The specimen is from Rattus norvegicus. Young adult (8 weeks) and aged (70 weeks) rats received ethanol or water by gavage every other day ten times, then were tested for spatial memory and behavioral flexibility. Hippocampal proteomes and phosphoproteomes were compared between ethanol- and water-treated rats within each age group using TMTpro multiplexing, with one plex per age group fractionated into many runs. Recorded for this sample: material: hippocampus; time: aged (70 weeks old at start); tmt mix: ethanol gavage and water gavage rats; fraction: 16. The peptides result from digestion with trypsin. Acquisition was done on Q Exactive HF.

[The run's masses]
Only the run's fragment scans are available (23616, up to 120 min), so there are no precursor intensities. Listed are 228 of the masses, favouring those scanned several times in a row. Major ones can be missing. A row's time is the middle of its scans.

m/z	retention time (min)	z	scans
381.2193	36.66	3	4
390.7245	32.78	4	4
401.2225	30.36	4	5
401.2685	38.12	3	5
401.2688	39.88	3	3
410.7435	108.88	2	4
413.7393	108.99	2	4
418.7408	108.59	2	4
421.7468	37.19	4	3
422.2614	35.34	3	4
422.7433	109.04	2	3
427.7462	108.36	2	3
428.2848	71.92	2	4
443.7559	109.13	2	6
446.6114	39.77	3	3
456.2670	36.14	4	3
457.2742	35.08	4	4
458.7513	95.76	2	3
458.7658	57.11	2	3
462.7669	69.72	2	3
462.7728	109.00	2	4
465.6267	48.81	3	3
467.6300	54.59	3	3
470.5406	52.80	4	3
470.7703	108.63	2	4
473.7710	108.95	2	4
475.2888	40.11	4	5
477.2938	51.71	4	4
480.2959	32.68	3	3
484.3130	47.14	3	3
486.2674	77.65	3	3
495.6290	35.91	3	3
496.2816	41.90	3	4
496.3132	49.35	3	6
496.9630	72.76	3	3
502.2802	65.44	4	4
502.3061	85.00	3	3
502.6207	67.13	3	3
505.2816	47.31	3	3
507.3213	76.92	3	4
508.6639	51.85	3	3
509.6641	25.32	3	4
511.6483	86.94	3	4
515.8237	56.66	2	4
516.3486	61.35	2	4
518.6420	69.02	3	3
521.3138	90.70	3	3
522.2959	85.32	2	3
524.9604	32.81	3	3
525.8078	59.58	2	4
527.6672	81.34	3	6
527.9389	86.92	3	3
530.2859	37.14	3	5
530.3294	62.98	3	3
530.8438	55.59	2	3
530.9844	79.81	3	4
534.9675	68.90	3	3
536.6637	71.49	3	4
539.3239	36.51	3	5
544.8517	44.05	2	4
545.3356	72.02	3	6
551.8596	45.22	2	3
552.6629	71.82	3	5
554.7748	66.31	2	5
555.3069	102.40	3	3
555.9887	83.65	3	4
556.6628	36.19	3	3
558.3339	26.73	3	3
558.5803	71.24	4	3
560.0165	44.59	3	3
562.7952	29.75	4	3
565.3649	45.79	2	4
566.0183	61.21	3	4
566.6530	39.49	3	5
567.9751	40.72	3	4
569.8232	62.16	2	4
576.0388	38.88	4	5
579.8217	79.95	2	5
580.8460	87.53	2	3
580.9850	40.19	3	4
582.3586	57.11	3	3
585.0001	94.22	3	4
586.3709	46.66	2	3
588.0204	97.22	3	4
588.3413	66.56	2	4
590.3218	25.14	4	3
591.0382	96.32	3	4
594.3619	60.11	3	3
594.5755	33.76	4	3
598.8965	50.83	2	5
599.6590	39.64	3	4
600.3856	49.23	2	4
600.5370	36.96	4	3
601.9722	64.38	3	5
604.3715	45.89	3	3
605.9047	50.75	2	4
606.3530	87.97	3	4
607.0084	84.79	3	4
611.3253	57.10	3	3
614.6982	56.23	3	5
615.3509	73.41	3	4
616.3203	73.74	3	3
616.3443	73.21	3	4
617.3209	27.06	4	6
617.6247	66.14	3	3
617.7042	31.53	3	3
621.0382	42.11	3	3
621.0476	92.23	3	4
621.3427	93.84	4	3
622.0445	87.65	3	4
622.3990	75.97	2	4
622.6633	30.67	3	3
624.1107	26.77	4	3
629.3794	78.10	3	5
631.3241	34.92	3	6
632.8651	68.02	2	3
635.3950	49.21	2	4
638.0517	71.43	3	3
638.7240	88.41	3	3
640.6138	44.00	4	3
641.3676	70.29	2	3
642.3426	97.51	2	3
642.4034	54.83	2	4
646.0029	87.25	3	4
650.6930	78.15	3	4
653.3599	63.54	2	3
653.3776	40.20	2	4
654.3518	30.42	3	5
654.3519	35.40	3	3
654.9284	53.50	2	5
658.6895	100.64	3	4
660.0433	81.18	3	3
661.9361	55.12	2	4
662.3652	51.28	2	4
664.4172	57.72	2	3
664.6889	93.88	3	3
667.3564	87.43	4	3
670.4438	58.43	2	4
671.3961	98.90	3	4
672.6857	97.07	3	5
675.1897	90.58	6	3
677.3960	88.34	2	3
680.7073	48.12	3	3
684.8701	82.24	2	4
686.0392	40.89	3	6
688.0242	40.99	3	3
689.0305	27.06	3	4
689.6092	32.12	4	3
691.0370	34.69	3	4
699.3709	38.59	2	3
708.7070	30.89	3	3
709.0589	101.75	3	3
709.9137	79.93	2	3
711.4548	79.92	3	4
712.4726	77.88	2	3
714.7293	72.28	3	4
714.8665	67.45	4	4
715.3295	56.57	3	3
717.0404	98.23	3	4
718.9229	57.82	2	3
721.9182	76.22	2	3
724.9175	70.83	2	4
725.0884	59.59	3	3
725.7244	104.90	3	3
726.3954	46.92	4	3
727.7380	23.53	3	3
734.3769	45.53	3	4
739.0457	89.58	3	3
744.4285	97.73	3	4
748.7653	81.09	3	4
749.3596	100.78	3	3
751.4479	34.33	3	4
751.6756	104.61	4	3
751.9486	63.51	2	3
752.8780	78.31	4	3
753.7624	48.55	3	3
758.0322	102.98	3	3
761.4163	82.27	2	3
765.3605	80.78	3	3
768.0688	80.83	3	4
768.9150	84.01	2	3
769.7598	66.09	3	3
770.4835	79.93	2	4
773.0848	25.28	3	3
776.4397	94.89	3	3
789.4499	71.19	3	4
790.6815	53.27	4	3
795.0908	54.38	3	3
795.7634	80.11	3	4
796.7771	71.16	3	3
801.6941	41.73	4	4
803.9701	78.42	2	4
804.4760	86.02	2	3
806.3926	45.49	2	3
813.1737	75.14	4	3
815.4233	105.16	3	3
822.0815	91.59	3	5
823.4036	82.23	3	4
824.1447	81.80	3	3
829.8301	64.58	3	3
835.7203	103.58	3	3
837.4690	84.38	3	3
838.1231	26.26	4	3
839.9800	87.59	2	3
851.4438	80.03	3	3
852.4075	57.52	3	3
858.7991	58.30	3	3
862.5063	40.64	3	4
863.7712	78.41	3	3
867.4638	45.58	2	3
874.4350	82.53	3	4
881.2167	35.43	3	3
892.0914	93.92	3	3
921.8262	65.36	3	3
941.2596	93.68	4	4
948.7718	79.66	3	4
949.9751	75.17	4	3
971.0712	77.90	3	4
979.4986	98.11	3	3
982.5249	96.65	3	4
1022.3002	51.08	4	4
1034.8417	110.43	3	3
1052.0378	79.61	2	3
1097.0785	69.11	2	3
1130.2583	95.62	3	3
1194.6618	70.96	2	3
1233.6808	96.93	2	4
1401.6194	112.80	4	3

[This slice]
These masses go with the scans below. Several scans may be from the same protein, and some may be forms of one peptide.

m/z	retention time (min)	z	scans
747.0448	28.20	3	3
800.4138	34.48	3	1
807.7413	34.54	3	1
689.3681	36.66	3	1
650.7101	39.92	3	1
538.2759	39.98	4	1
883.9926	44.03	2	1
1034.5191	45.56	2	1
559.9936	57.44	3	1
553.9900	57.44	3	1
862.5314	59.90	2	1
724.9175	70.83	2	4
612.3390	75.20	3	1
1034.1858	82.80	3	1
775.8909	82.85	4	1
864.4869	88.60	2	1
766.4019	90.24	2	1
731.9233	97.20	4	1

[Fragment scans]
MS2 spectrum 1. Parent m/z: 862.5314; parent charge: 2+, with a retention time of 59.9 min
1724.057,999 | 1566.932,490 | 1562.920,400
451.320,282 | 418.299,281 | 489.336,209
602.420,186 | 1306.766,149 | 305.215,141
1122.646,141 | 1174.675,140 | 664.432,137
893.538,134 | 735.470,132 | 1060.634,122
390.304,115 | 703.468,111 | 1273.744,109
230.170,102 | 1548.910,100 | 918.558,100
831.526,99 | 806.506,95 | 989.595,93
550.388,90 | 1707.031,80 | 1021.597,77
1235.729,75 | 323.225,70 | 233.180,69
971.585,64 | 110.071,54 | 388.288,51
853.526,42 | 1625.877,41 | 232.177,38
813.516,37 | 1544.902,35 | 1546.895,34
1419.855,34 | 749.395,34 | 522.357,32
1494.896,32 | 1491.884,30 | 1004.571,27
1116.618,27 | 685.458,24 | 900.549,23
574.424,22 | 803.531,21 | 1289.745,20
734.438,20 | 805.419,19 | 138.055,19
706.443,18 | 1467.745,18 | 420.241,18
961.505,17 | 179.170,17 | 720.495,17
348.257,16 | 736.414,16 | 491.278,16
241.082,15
Shortlist:
1) (+304.21)-IALTQSAANVK(+304.21) | 0.99
Fragment annotation: 305.22 -> intact tag | 390.30 -> a(1) | 418.30 -> b(1) | 451.32 -> y(1) | 489.34 -> b(2) | 550.39 -> y(2) | 574.42 -> a(3) | 602.42 -> b(3) | 664.43 -> y(3) | 685.46 -> b(4)-H2O | 703.47 -> b(4) | 735.47 -> y(4) | 803.53 -> a(5) | 806.51 -> y(5) | 813.52 -> b(5)-H2O | 831.53 -> b(5) | 853.53 -> p-H2O++ | 893.54 -> y(6) | 900.55 -> b(6)-H2O | 918.56 -> b(6) | 971.59 -> b(7)-H2O | 989.60 -> b(7) | 1004.57 -> y(7)-NH3 | 1021.60 -> y(7) | 1060.63 -> b(8) | 1122.65 -> y(8) | 1174.68 -> b(9) | 1235.73 -> y(9) | 1273.74 -> b(10) | 1289.75 -> y(10)-NH3 | 1306.77 -> y(10) | 1724.06 -> p

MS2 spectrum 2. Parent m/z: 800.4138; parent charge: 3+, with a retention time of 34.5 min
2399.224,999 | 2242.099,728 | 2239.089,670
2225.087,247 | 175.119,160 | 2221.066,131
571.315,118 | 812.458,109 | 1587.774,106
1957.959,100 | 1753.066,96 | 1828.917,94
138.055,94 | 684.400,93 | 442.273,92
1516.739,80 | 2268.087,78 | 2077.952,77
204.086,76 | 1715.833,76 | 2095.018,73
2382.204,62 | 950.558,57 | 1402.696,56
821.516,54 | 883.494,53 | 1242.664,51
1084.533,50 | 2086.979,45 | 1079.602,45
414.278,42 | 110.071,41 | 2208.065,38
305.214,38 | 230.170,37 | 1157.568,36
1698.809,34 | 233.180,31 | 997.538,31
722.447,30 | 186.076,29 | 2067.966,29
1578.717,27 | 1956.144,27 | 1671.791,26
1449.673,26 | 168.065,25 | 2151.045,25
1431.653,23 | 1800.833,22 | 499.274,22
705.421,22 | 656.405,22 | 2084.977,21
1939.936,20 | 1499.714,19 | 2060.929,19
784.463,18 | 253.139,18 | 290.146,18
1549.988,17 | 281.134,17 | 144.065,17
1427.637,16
Shortlist:
1) (+304.21)-HELQANC(+57.02)YEEVK(+304.21)DR | 0.99
Fragment annotation: 110.07 -> Imm-H | 175.12 -> y(1) | 290.15 -> y(2) | 305.21 -> intact tag | 414.28 -> a(1) | 442.27 -> b(1) | 499.27 -> b(6)++ | 571.32 -> b(2) | 656.41 -> a(3) | 684.40 -> b(3) | 705.42 -> y(3)-NH3 | 722.45 -> y(3) | 784.46 -> a(4) | 812.46 -> b(4) | 821.52 -> y(4) | 883.49 -> b(5) | 950.56 -> y(5) | 997.54 -> b(6) | 1079.60 -> y(6) | 1157.57 -> b(7) | 1242.66 -> y(7) | 1402.70 -> y(8) | 1431.65 -> b(9)-H2O | 1449.67 -> b(9) | 1499.71 -> y(9)-NH3 | 1516.74 -> y(9) | 1578.72 -> b(10) | 1587.77 -> y(10) | 1698.81 -> y(11)-NH3 | 1715.83 -> y(11) | 1828.92 -> y(12) | 1939.94 -> y(13)-H2O | 1957.96 -> y(13) | 2399.22 -> p

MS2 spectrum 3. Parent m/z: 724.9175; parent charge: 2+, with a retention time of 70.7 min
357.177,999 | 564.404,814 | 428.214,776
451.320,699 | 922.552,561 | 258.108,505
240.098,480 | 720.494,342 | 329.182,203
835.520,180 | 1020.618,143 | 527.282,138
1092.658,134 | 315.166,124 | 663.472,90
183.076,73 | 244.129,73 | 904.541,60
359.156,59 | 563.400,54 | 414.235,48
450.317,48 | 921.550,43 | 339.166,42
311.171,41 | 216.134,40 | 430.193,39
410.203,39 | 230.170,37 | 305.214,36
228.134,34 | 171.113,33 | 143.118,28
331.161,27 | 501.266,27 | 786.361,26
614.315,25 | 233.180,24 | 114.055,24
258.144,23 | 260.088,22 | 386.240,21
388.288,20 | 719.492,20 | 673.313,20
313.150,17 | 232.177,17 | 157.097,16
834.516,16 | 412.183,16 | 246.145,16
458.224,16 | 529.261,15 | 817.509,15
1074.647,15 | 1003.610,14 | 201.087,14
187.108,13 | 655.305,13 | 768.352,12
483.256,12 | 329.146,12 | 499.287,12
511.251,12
Shortlist:
1) (+42.01)-ASGVAVSDGVIK(+304.21) | 0.99
Fragment annotation: 114.06 -> b(1) | 143.12 -> internal-VA-CO | 157.10 -> internal-GV | 171.11 -> internal-VA | 183.08 -> b(2)-H2O | 187.11 -> internal-VS | 201.09 -> b(2) | 228.13 -> internal-GVA | 240.10 -> b(3)-H2O | 244.13 -> internal-SGV | 258.11 -> b(3) | 258.14 -> internal-AVS | 260.09 -> internal-SDG | 305.21 -> intact tag | 315.17 -> internal-SGVA | 329.18 -> a(4) | 339.17 -> b(4)-H2O | 357.18 -> b(4) | 359.16 -> internal-VSDG | 410.20 -> b(5)-H2O | 428.21 -> b(5) | 451.32 -> y(1) | 499.29 -> a(6) | 527.28 -> b(6) | 564.40 -> y(2) | 614.32 -> b(7) | 663.47 -> y(3) | 720.49 -> y(4) | 768.35 -> b(9)-H2O | 786.36 -> b(9) | 817.51 -> y(5)-H2O | 835.52 -> y(5) | 904.54 -> y(6)-H2O | 922.55 -> y(6) | 1003.61 -> y(7)-H2O | 1074.65 -> y(8)-H2O | 1092.66 -> y(8)

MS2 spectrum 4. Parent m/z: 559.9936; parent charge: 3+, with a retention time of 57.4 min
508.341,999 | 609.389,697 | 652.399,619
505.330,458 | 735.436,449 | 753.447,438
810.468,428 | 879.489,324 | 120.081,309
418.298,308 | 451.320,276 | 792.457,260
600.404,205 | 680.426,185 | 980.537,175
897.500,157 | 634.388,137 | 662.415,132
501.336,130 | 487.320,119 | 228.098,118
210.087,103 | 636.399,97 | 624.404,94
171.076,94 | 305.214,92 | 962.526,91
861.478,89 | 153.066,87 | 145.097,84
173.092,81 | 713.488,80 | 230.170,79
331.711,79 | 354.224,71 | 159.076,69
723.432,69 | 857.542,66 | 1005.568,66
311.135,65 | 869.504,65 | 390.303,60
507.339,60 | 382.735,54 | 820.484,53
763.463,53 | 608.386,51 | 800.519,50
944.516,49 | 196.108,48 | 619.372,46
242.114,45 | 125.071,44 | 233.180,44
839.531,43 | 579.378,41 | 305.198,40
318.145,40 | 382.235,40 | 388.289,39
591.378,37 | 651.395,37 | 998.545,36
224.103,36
Shortlist:
1) (+304.21)-ISFTGSTATGK(+304.21) | 0.99
Fragment annotation: 120.08 -> Imm-F | 145.10 -> internal-TA-CO | 159.08 -> internal-TG | 173.09 -> internal-TA | 305.20 -> y(3)++ | 305.21 -> intact tag | 331.71 -> y(4)-H2O++ | 382.24 -> y(5)-H2O++ | 390.30 -> a(1) | 418.30 -> b(1) | 451.32 -> y(1) | 487.32 -> b(2)-H2O | 505.33 -> b(2) | 508.34 -> y(2) | 591.38 -> y(3)-H2O | 609.39 -> y(3) | 624.40 -> a(3) | 634.39 -> b(3)-H2O | 652.40 -> b(3) | 662.42 -> y(4)-H2O | 680.43 -> y(4) | 735.44 -> b(4)-H2O | 753.45 -> b(4) | 763.46 -> y(5)-H2O | 792.46 -> b(5)-H2O | 810.47 -> b(5) | 869.50 -> a(6) | 879.49 -> b(6)-H2O | 897.50 -> b(6) | 980.54 -> b(7)-H2O | 998.55 -> b(7)

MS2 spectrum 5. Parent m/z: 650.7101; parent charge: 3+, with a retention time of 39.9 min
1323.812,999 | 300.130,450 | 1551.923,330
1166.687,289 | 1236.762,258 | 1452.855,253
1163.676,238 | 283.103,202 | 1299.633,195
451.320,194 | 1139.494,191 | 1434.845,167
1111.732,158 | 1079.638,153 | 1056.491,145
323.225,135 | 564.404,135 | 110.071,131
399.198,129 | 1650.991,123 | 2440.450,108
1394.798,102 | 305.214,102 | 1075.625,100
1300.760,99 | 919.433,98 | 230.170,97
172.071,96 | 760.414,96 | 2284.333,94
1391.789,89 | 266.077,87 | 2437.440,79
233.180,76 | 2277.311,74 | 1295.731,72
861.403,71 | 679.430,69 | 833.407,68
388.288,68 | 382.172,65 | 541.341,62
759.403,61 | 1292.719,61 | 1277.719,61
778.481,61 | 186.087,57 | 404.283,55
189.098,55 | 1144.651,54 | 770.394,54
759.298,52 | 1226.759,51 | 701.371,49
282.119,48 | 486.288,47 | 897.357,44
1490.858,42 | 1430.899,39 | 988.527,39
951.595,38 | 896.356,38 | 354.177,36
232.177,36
Shortlist:
1) NGQVVEPDK(+304.21)DLK(+304.21) | 0.99
Fragment annotation: 172.07 -> b(2) | 186.09 -> internal-GQ | 282.12 -> b(3)-H2O | 283.10 -> b(3)-NH3 | 300.13 -> b(3) | 305.21 -> intact tag | 382.17 -> b(4)-NH3 | 399.20 -> b(4) | 451.32 -> y(1) | 564.40 -> y(2) | 679.43 -> y(3) | 760.41 -> internal-PDK(+304.21)D | 1111.73 -> y(4) | 1226.76 -> y(5) | 1323.81 -> y(6) | 1434.85 -> y(7)-H2O | 1452.86 -> y(7) | 1551.92 -> y(8) | 1650.99 -> y(9)

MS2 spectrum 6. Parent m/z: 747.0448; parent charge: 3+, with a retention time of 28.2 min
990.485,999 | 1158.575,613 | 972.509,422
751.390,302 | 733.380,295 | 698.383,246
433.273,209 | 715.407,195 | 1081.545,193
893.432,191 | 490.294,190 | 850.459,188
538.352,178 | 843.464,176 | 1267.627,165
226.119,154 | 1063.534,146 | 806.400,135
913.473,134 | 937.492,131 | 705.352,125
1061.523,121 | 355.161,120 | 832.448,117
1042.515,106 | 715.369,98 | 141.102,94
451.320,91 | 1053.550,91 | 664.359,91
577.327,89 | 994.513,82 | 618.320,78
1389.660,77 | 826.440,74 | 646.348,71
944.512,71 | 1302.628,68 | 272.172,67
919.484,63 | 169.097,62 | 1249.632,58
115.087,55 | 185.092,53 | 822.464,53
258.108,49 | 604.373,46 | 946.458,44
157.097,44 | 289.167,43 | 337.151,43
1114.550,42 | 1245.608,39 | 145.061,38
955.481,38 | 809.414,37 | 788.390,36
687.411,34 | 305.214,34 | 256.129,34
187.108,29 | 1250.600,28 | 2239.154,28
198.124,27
Shortlist:
1) (+304.21)-QGSSSVSGSPAPSTSGTSTPR | 0.99
Fragment annotation: 141.10 -> internal-PA-CO | 145.06 -> internal-GS | 157.10 -> internal-SP-CO | 169.10 -> internal-PA | 185.09 -> internal-SP | 187.11 -> internal-SV | 256.13 -> internal-SPA | 272.17 -> y(2) | 305.21 -> intact tag | 433.27 -> b(1) | 490.29 -> b(2) | 577.33 -> b(3) | 618.32 -> y(6) | 646.35 -> b(4)-H2O | 664.36 -> b(4) | 705.35 -> y(7) | 733.38 -> b(5)-H2O | 751.39 -> b(5) | 788.39 -> y(17)++ | 806.40 -> y(8) | 822.46 -> a(6) | 832.45 -> b(6)-H2O | 850.46 -> b(6) | 893.43 -> y(9) | 919.48 -> b(7)-H2O | 937.49 -> b(7) | 990.49 -> y(10) | 994.51 -> b(8) | 1053.55 -> a(9) | 1061.52 -> y(11) | 1063.53 -> b(9)-H2O | 1081.55 -> b(9) | 1158.58 -> y(12) | 1245.61 -> y(13) | 1249.63 -> b(11) | 1302.63 -> y(14) | 1389.66 -> y(15)

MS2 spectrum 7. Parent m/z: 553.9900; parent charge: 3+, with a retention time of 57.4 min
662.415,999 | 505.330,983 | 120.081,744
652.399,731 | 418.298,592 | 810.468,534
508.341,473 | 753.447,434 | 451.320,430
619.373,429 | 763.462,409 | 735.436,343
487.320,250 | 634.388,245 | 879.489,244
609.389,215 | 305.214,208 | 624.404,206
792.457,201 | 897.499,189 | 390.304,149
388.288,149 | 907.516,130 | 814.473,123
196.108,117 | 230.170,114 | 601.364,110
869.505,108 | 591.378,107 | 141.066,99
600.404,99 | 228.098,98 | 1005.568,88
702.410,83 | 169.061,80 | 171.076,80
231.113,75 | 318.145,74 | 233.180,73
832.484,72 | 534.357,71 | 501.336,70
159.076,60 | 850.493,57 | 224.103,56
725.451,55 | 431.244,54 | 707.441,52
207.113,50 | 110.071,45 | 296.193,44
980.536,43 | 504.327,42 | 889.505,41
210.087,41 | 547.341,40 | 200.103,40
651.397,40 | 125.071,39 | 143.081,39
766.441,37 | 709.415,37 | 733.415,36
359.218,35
Relative to scan 4, the neutral mass is about 18.01 Da lighter. Recurring here: scan 4's b(1), b(2), b(3), b(4), b(5), b(6), y(1) and y(2). Moved by the same mass, divided by the ion's charge: that scan's y(3) to 591.38, y(3)++ to 296.19, y(4) to 662.42.
Shortlist:
1) (+304.21)-ISFTGSTAT(-18.01)GK(+304.21) | 0.65
2) (+304.21)-ISFTGST(-18.01)ATGK(+304.21) | 0.15
3) something unlisted | 0.20
The site of the modification is ambiguous.
Fragment annotation, assuming the first: 120.08 -> Imm-F | 141.07 -> internal-T(-18.01)G | 159.08 -> internal-TG | 296.19 -> y(3)++ | 305.21 -> intact tag | 390.30 -> a(1) | 418.30 -> b(1) | 451.32 -> y(1) | 487.32 -> b(2)-H2O | 505.33 -> b(2) | 508.34 -> y(2) | 591.38 -> y(3) | 624.40 -> a(3) | 634.39 -> b(3)-H2O | 652.40 -> b(3) | 662.42 -> y(4) | 725.45 -> a(4) | 735.44 -> b(4)-H2O | 753.45 -> b(4) | 763.46 -> y(5) | 792.46 -> b(5)-H2O | 810.47 -> b(5) | 832.48 -> y(6)-H2O | 850.49 -> y(6) | 869.51 -> a(6) | 879.49 -> b(6)-H2O | 889.51 -> y(7)-H2O | 897.50 -> b(6) | 907.52 -> y(7) | 980.54 -> b(7)-H2O

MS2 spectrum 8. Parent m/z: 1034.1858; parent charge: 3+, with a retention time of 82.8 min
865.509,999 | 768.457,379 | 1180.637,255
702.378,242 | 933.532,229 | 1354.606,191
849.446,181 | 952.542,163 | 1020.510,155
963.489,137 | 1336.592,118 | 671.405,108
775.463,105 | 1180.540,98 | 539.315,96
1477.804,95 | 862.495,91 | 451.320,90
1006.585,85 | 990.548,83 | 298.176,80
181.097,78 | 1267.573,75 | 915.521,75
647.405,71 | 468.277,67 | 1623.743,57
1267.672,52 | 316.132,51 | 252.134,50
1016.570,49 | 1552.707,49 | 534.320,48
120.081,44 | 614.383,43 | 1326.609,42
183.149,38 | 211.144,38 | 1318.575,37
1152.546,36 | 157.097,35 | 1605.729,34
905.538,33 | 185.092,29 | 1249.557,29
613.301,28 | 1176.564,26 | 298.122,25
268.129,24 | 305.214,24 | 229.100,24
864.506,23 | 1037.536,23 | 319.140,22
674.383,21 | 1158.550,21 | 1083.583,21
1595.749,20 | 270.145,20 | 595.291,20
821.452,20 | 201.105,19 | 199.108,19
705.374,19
Shortlist:
1) (+304.21)-YAYFNGC(+57.02)SSPTAPLSPMSPPGYK(+304.21) | 0.99
Fragment annotation: 120.08 -> Imm-F | 157.10 -> internal-SP-CO | 181.10 -> internal-PT-H2O | 183.15 -> internal-PL-CO | 185.09 -> internal-SP | 199.11 -> internal-PT | 201.11 -> internal-PM-CO | 211.14 -> internal-PL | 229.10 -> internal-PM | 252.13 -> internal-PPG | 270.15 -> internal-PTA | 298.12 -> internal-SPM-H2O | 298.18 -> internal-PLS | 305.21 -> intact tag | 316.13 -> internal-SPM | 319.14 -> internal-FNG | 451.32 -> y(1) | 468.28 -> b(1) | 539.32 -> b(2) | 613.30 -> internal-PLSPMS | 614.38 -> y(2) | 671.41 -> y(3) | 674.38 -> a(3) | 702.38 -> b(3) | 768.46 -> y(4) | 821.45 -> a(4) | 849.45 -> b(4) | 865.51 -> y(5) | 952.54 -> y(6) | 963.49 -> b(5) | 1020.51 -> b(6) | 1083.58 -> y(7) | 1152.55 -> a(7) | 1180.54 -> b(7) | 1180.64 -> y(8) | 1249.56 -> b(8)-H2O | 1267.57 -> b(8) | 1267.67 -> y(9) | 1326.61 -> a(9) | 1336.59 -> b(9)-H2O | 1354.61 -> b(9) | 1477.80 -> y(11) | 1552.71 -> b(11) | 1595.75 -> a(12) | 1605.73 -> b(12)-H2O | 1623.74 -> b(12)

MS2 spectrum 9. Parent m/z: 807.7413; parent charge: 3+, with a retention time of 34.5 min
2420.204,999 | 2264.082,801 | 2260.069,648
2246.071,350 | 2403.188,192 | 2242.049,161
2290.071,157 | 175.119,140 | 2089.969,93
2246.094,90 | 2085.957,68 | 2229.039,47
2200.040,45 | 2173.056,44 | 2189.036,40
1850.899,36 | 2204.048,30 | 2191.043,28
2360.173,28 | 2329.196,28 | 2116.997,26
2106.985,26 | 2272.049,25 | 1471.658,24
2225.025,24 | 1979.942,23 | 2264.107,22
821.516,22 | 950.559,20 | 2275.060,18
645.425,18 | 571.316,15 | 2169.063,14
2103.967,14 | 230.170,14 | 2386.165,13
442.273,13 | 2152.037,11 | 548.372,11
Shortlist:
1) (+304.21)-HELQANC(+57.02)YEEVK(+304.21)DR, carrying a sodium ion in place of a proton (+21.982 Da) at an undetermined site | 0.40
2) something unlisted | 0.60
Fragment annotation: 175.12 -> y(1) | 442.27 -> b(1) | 571.32 -> b(2) | 821.52 -> y(4) | 950.56 -> y(5) | 1471.66 -> b(9) | 1850.90 -> y(12) | 1979.94 -> y(13)

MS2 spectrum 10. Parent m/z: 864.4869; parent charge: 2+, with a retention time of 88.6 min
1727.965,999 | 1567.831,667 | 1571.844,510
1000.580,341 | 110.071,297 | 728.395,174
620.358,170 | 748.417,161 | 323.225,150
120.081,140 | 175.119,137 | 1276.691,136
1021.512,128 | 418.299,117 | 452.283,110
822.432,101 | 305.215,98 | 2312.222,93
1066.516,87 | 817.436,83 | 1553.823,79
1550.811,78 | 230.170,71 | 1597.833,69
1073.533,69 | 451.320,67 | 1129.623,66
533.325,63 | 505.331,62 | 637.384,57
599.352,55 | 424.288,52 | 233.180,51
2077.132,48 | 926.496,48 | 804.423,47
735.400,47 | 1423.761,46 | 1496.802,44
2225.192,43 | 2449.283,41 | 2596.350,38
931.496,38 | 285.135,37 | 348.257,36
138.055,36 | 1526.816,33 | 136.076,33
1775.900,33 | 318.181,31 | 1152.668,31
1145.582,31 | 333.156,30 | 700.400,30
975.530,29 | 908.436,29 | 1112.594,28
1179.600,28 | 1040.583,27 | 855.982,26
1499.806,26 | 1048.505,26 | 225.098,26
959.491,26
Shortlist:
1) (+304.21)-FFEPTLLSNVTR | 0.99
Fragment annotation: 120.08 -> Imm-F | 175.12 -> y(1) | 305.22 -> intact tag | 424.29 -> a(1) | 452.28 -> b(1) | 599.35 -> b(2) | 700.40 -> a(3) | 728.40 -> b(3) | 926.50 -> b(5) | 1000.58 -> y(9) | 1112.59 -> y(10)-NH3 | 1129.62 -> y(10) | 1152.67 -> b(7) | 1276.69 -> y(11) | 1727.97 -> p

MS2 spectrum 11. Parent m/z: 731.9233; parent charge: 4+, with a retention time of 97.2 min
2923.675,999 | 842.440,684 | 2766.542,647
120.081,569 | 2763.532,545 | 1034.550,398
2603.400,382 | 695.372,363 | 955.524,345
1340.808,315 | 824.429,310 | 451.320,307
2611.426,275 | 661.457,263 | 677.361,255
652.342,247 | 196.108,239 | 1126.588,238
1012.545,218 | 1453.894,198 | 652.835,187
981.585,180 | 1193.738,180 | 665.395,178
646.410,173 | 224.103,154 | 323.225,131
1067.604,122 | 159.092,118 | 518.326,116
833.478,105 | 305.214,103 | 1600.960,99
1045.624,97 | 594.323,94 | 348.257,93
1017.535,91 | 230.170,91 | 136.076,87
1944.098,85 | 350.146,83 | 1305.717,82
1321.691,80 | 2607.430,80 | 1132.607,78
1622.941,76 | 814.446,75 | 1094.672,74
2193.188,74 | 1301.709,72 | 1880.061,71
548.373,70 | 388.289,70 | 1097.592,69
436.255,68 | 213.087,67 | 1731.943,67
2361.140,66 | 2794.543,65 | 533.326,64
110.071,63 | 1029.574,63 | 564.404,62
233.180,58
Shortlist:
1) (+304.21)-K(+304.21)EDLVFIFWAPESAPLK(+304.21) with a sodium ion in place of a proton (+21.982 Da); the site is not settled | 0.90
Fragment annotation: 120.08 -> Imm-F | 159.09 -> Imm-W | 305.21 -> intact tag | 451.32 -> y(1) | 564.40 -> y(2) | 661.46 -> y(3) | 981.59 -> b(3) | 1067.60 -> y(7) | 1094.67 -> b(4) | 1132.61 -> b(14)++ | 1193.74 -> b(5) | 1340.81 -> b(6) | 1453.89 -> b(7) | 1600.96 -> b(8) | 1731.94 -> y(12) | 1944.10 -> y(14) | 2193.19 -> b(13)

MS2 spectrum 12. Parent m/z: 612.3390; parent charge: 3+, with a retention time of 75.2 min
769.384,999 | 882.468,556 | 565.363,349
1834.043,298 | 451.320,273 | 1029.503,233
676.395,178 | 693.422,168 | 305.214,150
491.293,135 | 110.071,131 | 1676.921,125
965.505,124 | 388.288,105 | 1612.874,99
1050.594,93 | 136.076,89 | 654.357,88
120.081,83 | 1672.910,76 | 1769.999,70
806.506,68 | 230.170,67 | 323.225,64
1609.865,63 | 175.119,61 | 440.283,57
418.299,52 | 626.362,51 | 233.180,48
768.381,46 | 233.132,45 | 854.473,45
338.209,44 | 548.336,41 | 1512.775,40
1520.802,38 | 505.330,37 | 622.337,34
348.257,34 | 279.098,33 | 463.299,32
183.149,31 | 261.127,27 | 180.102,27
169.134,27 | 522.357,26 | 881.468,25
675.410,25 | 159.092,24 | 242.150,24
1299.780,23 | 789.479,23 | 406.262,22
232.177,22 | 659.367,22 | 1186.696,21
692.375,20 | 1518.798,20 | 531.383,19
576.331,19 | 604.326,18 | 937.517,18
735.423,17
Shortlist:
1) (+304.21)-WYDLM(+15.99)IQNK(+304.21) | 0.99
Fragment annotation: 136.08 -> Imm-Y | 159.09 -> Imm-W | 233.13 -> internal-LM(+15.99)-CO | 242.15 -> internal-IQ | 261.13 -> internal-LM(+15.99) | 279.10 -> internal-YD | 305.21 -> intact tag | 451.32 -> y(1) | 463.30 -> a(1) | 491.29 -> b(1) | 548.34 -> y(2)-NH3 | 565.36 -> y(2) | 626.36 -> a(2) | 654.36 -> b(2) | 675.41 -> y(3)-H2O | 676.40 -> y(3)-NH3 | 693.42 -> y(3) | 769.38 -> b(3) | 789.48 -> y(4)-NH3 | 806.51 -> y(4) | 854.47 -> a(4) | 882.47 -> b(4) | 965.51 -> b(5)-CH4SO | 1029.50 -> b(5)

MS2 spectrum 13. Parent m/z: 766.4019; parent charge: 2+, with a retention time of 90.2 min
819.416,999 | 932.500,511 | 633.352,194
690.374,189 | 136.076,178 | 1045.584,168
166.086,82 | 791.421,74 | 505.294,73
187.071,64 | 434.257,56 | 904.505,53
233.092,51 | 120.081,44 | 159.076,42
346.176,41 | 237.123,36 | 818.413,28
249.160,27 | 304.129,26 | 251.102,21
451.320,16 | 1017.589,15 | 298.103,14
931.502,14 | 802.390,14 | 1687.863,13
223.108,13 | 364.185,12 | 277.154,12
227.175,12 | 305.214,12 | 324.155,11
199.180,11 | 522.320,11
Shortlist:
1) (+304.21)-EAQGEILYSAF | 0.99
Fragment annotation: 120.08 -> Imm-F | 136.08 -> Imm-Y | 159.08 -> internal-SA | 166.09 -> y(1) | 187.07 -> internal-GE | 199.18 -> internal-IL-CO | 223.11 -> internal-YS-CO | 227.18 -> internal-IL | 233.09 -> internal-YS-H2O | 237.12 -> y(2) | 249.16 -> internal-LY-CO | 251.10 -> internal-YS | 277.15 -> internal-LY | 305.21 -> intact tag | 324.16 -> y(3) | 346.18 -> internal-LYS-H2O | 364.19 -> internal-LYS | 434.26 -> b(1) | 505.29 -> b(2) | 633.35 -> b(3) | 690.37 -> b(4) | 791.42 -> a(5) | 802.39 -> b(5)-NH3 | 819.42 -> b(5) | 904.51 -> a(6) | 932.50 -> b(6) | 1017.59 -> a(7) | 1045.58 -> b(7)

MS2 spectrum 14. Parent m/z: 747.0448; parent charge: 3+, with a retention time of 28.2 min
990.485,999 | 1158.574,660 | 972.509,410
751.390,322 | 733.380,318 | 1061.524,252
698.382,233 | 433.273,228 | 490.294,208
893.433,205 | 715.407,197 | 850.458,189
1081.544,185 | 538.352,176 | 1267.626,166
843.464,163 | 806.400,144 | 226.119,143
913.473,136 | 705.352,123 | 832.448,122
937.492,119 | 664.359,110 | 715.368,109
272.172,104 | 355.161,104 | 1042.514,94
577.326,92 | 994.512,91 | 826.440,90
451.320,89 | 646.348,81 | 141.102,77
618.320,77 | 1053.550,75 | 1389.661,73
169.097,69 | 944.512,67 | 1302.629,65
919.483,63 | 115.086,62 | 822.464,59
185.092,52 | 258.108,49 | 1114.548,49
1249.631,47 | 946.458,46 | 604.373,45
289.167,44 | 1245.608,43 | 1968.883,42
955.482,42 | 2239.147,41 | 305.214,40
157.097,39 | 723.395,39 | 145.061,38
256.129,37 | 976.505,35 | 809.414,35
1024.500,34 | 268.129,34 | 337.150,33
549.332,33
The same precursor as scan 6 and at about the same time. Shared peaks include that scan's y(8), y(9), y(10), y(11), y(12), y(13), y(14) and y(15).
Shortlist:
1) (+304.21)-QGSSSVSGSPAPSTSGTSTPR | 0.99
Fragment annotation: 141.10 -> internal-PA-CO | 145.06 -> internal-GS | 157.10 -> internal-SP-CO | 169.10 -> internal-PA | 185.09 -> internal-SP | 256.13 -> internal-SPA | 272.17 -> y(2) | 305.21 -> intact tag | 433.27 -> b(1) | 490.29 -> b(2) | 549.33 -> a(3) | 577.33 -> b(3) | 618.32 -> y(6) | 646.35 -> b(4)-H2O | 664.36 -> b(4) | 705.35 -> y(7) | 723.40 -> a(5) | 733.38 -> b(5)-H2O | 751.39 -> b(5) | 806.40 -> y(8) | 822.46 -> a(6) | 832.45 -> b(6)-H2O | 850.46 -> b(6) | 893.43 -> y(9) | 919.48 -> b(7)-H2O | 937.49 -> b(7) | 976.51 -> b(8)-H2O | 990.49 -> y(10) | 994.51 -> b(8) | 1053.55 -> a(9) | 1061.52 -> y(11) | 1081.54 -> b(9) | 1158.57 -> y(12) | 1245.61 -> y(13) | 1249.63 -> b(11) | 1302.63 -> y(14) | 1389.66 -> y(15)

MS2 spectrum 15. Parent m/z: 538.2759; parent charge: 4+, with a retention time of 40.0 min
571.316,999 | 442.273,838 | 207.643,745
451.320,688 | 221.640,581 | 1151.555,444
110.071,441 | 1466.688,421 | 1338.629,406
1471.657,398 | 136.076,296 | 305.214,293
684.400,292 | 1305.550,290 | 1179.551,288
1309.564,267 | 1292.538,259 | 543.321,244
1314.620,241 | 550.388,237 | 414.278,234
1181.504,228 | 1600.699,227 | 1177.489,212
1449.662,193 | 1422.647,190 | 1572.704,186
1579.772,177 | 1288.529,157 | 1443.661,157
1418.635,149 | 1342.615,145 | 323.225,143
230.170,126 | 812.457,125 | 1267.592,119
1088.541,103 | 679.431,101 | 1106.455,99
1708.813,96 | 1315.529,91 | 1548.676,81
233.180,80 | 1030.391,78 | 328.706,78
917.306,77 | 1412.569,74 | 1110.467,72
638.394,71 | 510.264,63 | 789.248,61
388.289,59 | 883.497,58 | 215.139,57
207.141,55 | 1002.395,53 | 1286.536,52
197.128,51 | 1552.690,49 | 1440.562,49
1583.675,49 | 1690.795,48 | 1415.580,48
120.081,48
Shortlist: no reliable match

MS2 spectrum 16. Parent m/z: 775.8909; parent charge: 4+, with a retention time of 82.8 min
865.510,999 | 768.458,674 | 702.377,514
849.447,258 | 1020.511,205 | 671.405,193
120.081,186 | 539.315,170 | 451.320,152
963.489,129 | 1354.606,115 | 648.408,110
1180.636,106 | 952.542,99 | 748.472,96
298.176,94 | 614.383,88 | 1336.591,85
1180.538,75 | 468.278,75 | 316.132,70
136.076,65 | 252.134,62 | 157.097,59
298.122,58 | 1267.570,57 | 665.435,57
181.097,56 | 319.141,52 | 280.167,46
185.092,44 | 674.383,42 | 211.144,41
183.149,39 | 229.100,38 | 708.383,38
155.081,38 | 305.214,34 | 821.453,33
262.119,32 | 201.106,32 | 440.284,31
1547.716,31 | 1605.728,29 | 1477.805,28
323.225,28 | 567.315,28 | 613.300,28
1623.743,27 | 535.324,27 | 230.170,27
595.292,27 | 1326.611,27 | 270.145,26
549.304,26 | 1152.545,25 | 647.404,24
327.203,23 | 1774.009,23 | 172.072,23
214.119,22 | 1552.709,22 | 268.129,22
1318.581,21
The same neutral mass as scan 8, in a different charge state and at about the same time. The peaks in common include scan 8's y(1), y(2), y(3), y(4), y(5), y(6), y(8) and y(11).
Shortlist:
1) (+304.21)-YAYFNGC(+57.02)SSPTAPLSPMSPPGYK(+304.21) | 0.99
Fragment annotation: 120.08 -> Imm-F | 136.08 -> Imm-Y | 155.08 -> internal-PG | 157.10 -> internal-SP-CO | 172.07 -> internal-NG | 183.15 -> internal-PL-CO | 185.09 -> internal-SP | 201.11 -> internal-PM-CO | 211.14 -> internal-PL | 229.10 -> internal-PM | 252.13 -> internal-PPG | 262.12 -> internal-FN | 270.15 -> internal-PTA | 280.17 -> internal-PLS-H2O | 298.12 -> internal-SPM-H2O | 298.18 -> internal-PLS | 305.21 -> intact tag | 316.13 -> internal-SPM | 319.14 -> internal-FNG | 440.28 -> a(1) | 451.32 -> y(1) | 468.28 -> b(1) | 539.32 -> b(2) | 567.32 -> internal-PTAPLS | 613.30 -> internal-PLSPMS | 614.38 -> y(2) | 671.41 -> y(3) | 674.38 -> a(3) | 702.38 -> b(3) | 768.46 -> y(4) | 821.45 -> a(4) | 849.45 -> b(4) | 865.51 -> y(5) | 952.54 -> y(6) | 963.49 -> b(5) | 1020.51 -> b(6) | 1152.55 -> a(7) | 1180.54 -> b(7) | 1180.64 -> y(8) | 1267.57 -> b(8) | 1326.61 -> a(9) | 1336.59 -> b(9)-H2O | 1354.61 -> b(9) | 1477.81 -> y(11) | 1552.71 -> b(11) | 1605.73 -> b(12)-H2O | 1623.74 -> b(12)

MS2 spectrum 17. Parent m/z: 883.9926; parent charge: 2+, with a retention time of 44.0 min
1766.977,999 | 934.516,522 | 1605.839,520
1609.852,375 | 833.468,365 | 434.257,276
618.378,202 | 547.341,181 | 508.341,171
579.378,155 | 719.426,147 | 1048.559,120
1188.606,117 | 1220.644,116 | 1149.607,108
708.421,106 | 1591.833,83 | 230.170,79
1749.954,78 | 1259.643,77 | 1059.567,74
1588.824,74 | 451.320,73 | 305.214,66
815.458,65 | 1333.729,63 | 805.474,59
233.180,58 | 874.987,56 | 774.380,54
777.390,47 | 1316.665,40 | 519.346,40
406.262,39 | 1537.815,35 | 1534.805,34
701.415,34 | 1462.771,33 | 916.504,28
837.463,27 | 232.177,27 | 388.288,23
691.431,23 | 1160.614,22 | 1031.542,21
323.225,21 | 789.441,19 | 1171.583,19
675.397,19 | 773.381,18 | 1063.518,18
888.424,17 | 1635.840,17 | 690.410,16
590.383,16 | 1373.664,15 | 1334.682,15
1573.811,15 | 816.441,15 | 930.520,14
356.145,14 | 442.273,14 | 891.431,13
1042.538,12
Shortlist:
1) (+304.21)-EIATNPEEAGK(+304.21) | 0.99
Fragment annotation: 305.21 -> intact tag | 356.15 -> internal-PEE | 406.26 -> a(1) | 434.26 -> b(1) | 451.32 -> y(1) | 508.34 -> y(2) | 519.35 -> a(2) | 547.34 -> b(2) | 579.38 -> y(3) | 590.38 -> a(3) | 618.38 -> b(3) | 690.41 -> y(4)-H2O | 691.43 -> a(4) | 701.42 -> b(4)-H2O | 708.42 -> y(4) | 719.43 -> b(4) | 805.47 -> a(5) | 815.46 -> b(5)-H2O | 816.44 -> b(5)-NH3 | 833.47 -> b(5) | 837.46 -> y(5) | 874.99 -> p-H2O++ | 916.50 -> y(6)-H2O | 930.52 -> b(6) | 934.52 -> y(6) | 1031.54 -> y(7)-NH3 | 1042.54 -> b(7)-NH3 | 1048.56 -> y(7) | 1059.57 -> b(7) | 1149.61 -> y(8) | 1160.61 -> a(8) | 1171.58 -> b(8)-NH3 | 1188.61 -> b(8) | 1220.64 -> y(9) | 1259.64 -> b(9) | 1316.67 -> b(10) | 1333.73 -> y(10) | 1766.98 -> p

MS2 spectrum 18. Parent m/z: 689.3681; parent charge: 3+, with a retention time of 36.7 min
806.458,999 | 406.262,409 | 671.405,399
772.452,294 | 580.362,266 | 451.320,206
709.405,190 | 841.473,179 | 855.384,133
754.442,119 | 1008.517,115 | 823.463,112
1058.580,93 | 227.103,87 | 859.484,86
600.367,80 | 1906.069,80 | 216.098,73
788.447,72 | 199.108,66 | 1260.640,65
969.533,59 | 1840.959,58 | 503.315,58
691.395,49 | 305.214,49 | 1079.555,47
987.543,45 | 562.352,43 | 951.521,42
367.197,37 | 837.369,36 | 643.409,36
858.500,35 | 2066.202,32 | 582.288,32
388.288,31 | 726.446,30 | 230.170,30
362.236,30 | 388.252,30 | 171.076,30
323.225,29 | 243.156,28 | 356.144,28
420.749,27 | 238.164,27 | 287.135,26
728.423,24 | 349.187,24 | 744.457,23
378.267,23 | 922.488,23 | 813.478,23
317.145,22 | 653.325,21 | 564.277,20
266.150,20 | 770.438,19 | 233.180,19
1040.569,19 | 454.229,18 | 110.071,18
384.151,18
Shortlist:
1) (+304.21)-TPPATSQASDPEEK(+304.21) | 0.99
Fragment annotation: 199.11 -> internal-PE-CO | 216.10 -> internal-SQ | 227.10 -> internal-PE | 266.15 -> internal-PPA | 287.14 -> internal-SQA | 305.21 -> intact tag | 317.15 -> internal-TSQ | 356.14 -> internal-PEE | 367.20 -> internal-PPAT | 378.27 -> a(1) | 406.26 -> b(1) | 451.32 -> y(1) | 454.23 -> internal-PPATS | 503.32 -> b(2) | 562.35 -> y(2)-H2O | 580.36 -> y(2) | 582.29 -> internal-PPATSQ | 600.37 -> b(3) | 643.41 -> a(4) | 671.41 -> b(4) | 691.40 -> y(3)-H2O | 709.41 -> y(3) | 744.46 -> a(5) | 754.44 -> b(5)-H2O | 772.45 -> b(5) | 788.45 -> y(4)-H2O | 806.46 -> y(4) | 841.47 -> b(6)-H2O | 859.48 -> b(6) | 969.53 -> b(7)-H2O | 987.54 -> b(7) | 1008.52 -> y(6) | 1040.57 -> b(8)-H2O | 1058.58 -> b(8) | 1079.56 -> y(7) | 1260.64 -> b(10)

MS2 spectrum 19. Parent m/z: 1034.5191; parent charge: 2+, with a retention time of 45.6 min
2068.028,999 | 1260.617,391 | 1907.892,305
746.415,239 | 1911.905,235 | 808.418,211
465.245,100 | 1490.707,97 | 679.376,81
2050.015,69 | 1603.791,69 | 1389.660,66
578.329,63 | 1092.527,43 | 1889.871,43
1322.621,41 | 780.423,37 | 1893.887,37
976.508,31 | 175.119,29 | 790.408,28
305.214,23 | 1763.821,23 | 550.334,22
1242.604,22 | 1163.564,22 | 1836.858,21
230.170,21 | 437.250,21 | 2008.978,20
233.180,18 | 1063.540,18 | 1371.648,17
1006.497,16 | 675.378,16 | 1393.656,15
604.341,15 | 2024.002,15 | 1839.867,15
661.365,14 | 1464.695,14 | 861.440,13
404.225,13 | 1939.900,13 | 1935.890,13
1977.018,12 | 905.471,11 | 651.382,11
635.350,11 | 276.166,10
Shortlist:
1) (+304.21)-C(+57.02)LTEPASGSDAASIQTR | 0.99
Fragment annotation: 175.12 -> y(1) | 276.17 -> y(2) | 305.21 -> intact tag | 404.23 -> y(3) | 437.25 -> a(1) | 465.25 -> b(1) | 550.33 -> a(2) | 578.33 -> b(2) | 604.34 -> y(5) | 651.38 -> a(3) | 661.37 -> b(3)-H2O | 675.38 -> y(6) | 679.38 -> b(3) | 746.42 -> y(7) | 780.42 -> a(4) | 790.41 -> b(4)-H2O | 808.42 -> b(4) | 861.44 -> y(8) | 905.47 -> b(5) | 976.51 -> b(6) | 1063.54 -> b(7) | 1092.53 -> y(11) | 1163.56 -> y(12) | 1242.60 -> y(13)-H2O | 1260.62 -> y(13) | 1322.62 -> b(10) | 1371.65 -> y(14)-H2O | 1389.66 -> y(14) | 1393.66 -> b(11) | 1464.70 -> b(12) | 1490.71 -> y(15) | 1603.79 -> y(16) | 2068.03 -> p

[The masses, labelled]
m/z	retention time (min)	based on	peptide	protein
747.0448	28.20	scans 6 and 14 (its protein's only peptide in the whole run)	(+304.21)-QGSSSVSGSPAPSTSGTSTPR	Cacna1a (rests on one peptide)
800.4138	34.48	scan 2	(+304.21)-HELQANC(+57.02)YEEVK(+304.21)DR	Cfl1
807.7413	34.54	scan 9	(+304.21)-HELQANC(+57.02)YEEVK(+304.21)DR, carrying a sodium ion in place of a proton (+21.982 Da) at an undetermined site (only a guess)	Cfl1, if the peptide is right
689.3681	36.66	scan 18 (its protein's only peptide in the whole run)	(+304.21)-TPPATSQASDPEEK(+304.21)	Pcp4l1 (rests on one peptide)
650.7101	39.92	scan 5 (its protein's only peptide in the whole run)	NGQVVEPDK(+304.21)DLK(+304.21)	Zc3h7b (rests on one peptide)
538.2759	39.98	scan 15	not assigned	-
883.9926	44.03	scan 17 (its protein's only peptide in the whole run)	(+304.21)-EIATNPEEAGK(+304.21)	Arhgap25 (rests on one peptide)
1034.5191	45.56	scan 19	(+304.21)-C(+57.02)LTEPASGSDAASIQTR	Acad9
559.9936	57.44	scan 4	(+304.21)-ISFTGSTATGK(+304.21)	Aldh5a1
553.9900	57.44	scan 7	(+304.21)-ISFTGSTAT(-18.01)GK(+304.21) (uncertain)	Aldh5a1, if the peptide is right
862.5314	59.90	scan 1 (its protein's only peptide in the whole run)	(+304.21)-IALTQSAANVK(+304.21)	Homer2 (rests on one peptide)
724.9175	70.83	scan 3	(+42.01)-ASGVAVSDGVIK(+304.21)	Cfl1
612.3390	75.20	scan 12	(+304.21)-WYDLM(+15.99)IQNK(+304.21)	Aldh5a1
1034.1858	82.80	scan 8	(+304.21)-YAYFNGC(+57.02)SSPTAPLSPMSPPGYK(+304.21)	Gja1
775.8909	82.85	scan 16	(+304.21)-YAYFNGC(+57.02)SSPTAPLSPMSPPGYK(+304.21)	Gja1
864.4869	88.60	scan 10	(+304.21)-FFEPTLLSNVTR	Aldh5a1
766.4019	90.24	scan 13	(+304.21)-EAQGEILYSAF	Aldh5a1
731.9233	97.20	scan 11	(+304.21)-K(+304.21)EDLVFIFWAPESAPLK(+304.21) with a sodium ion in place of a proton (+21.982 Da); the site is not settled	Cfl1

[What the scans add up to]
- Scans 2, 3 and 11: 3 peptides of Cofilin-1 (Cfl1, P45592). These scans cover residues 2-13, 96-112 and 133-146 of its 166 residues. Scan 9 may belong here too.
- Scans 4, 10, 12 and 13: 4 peptides of Succinate-semialdehyde dehydrogenase, mitochondrial (Aldh5a1, P51650). These scans cover residues 115-123, 140-150, 268-278 and 407-418 of its 523 residues. Scan 7 may belong here too.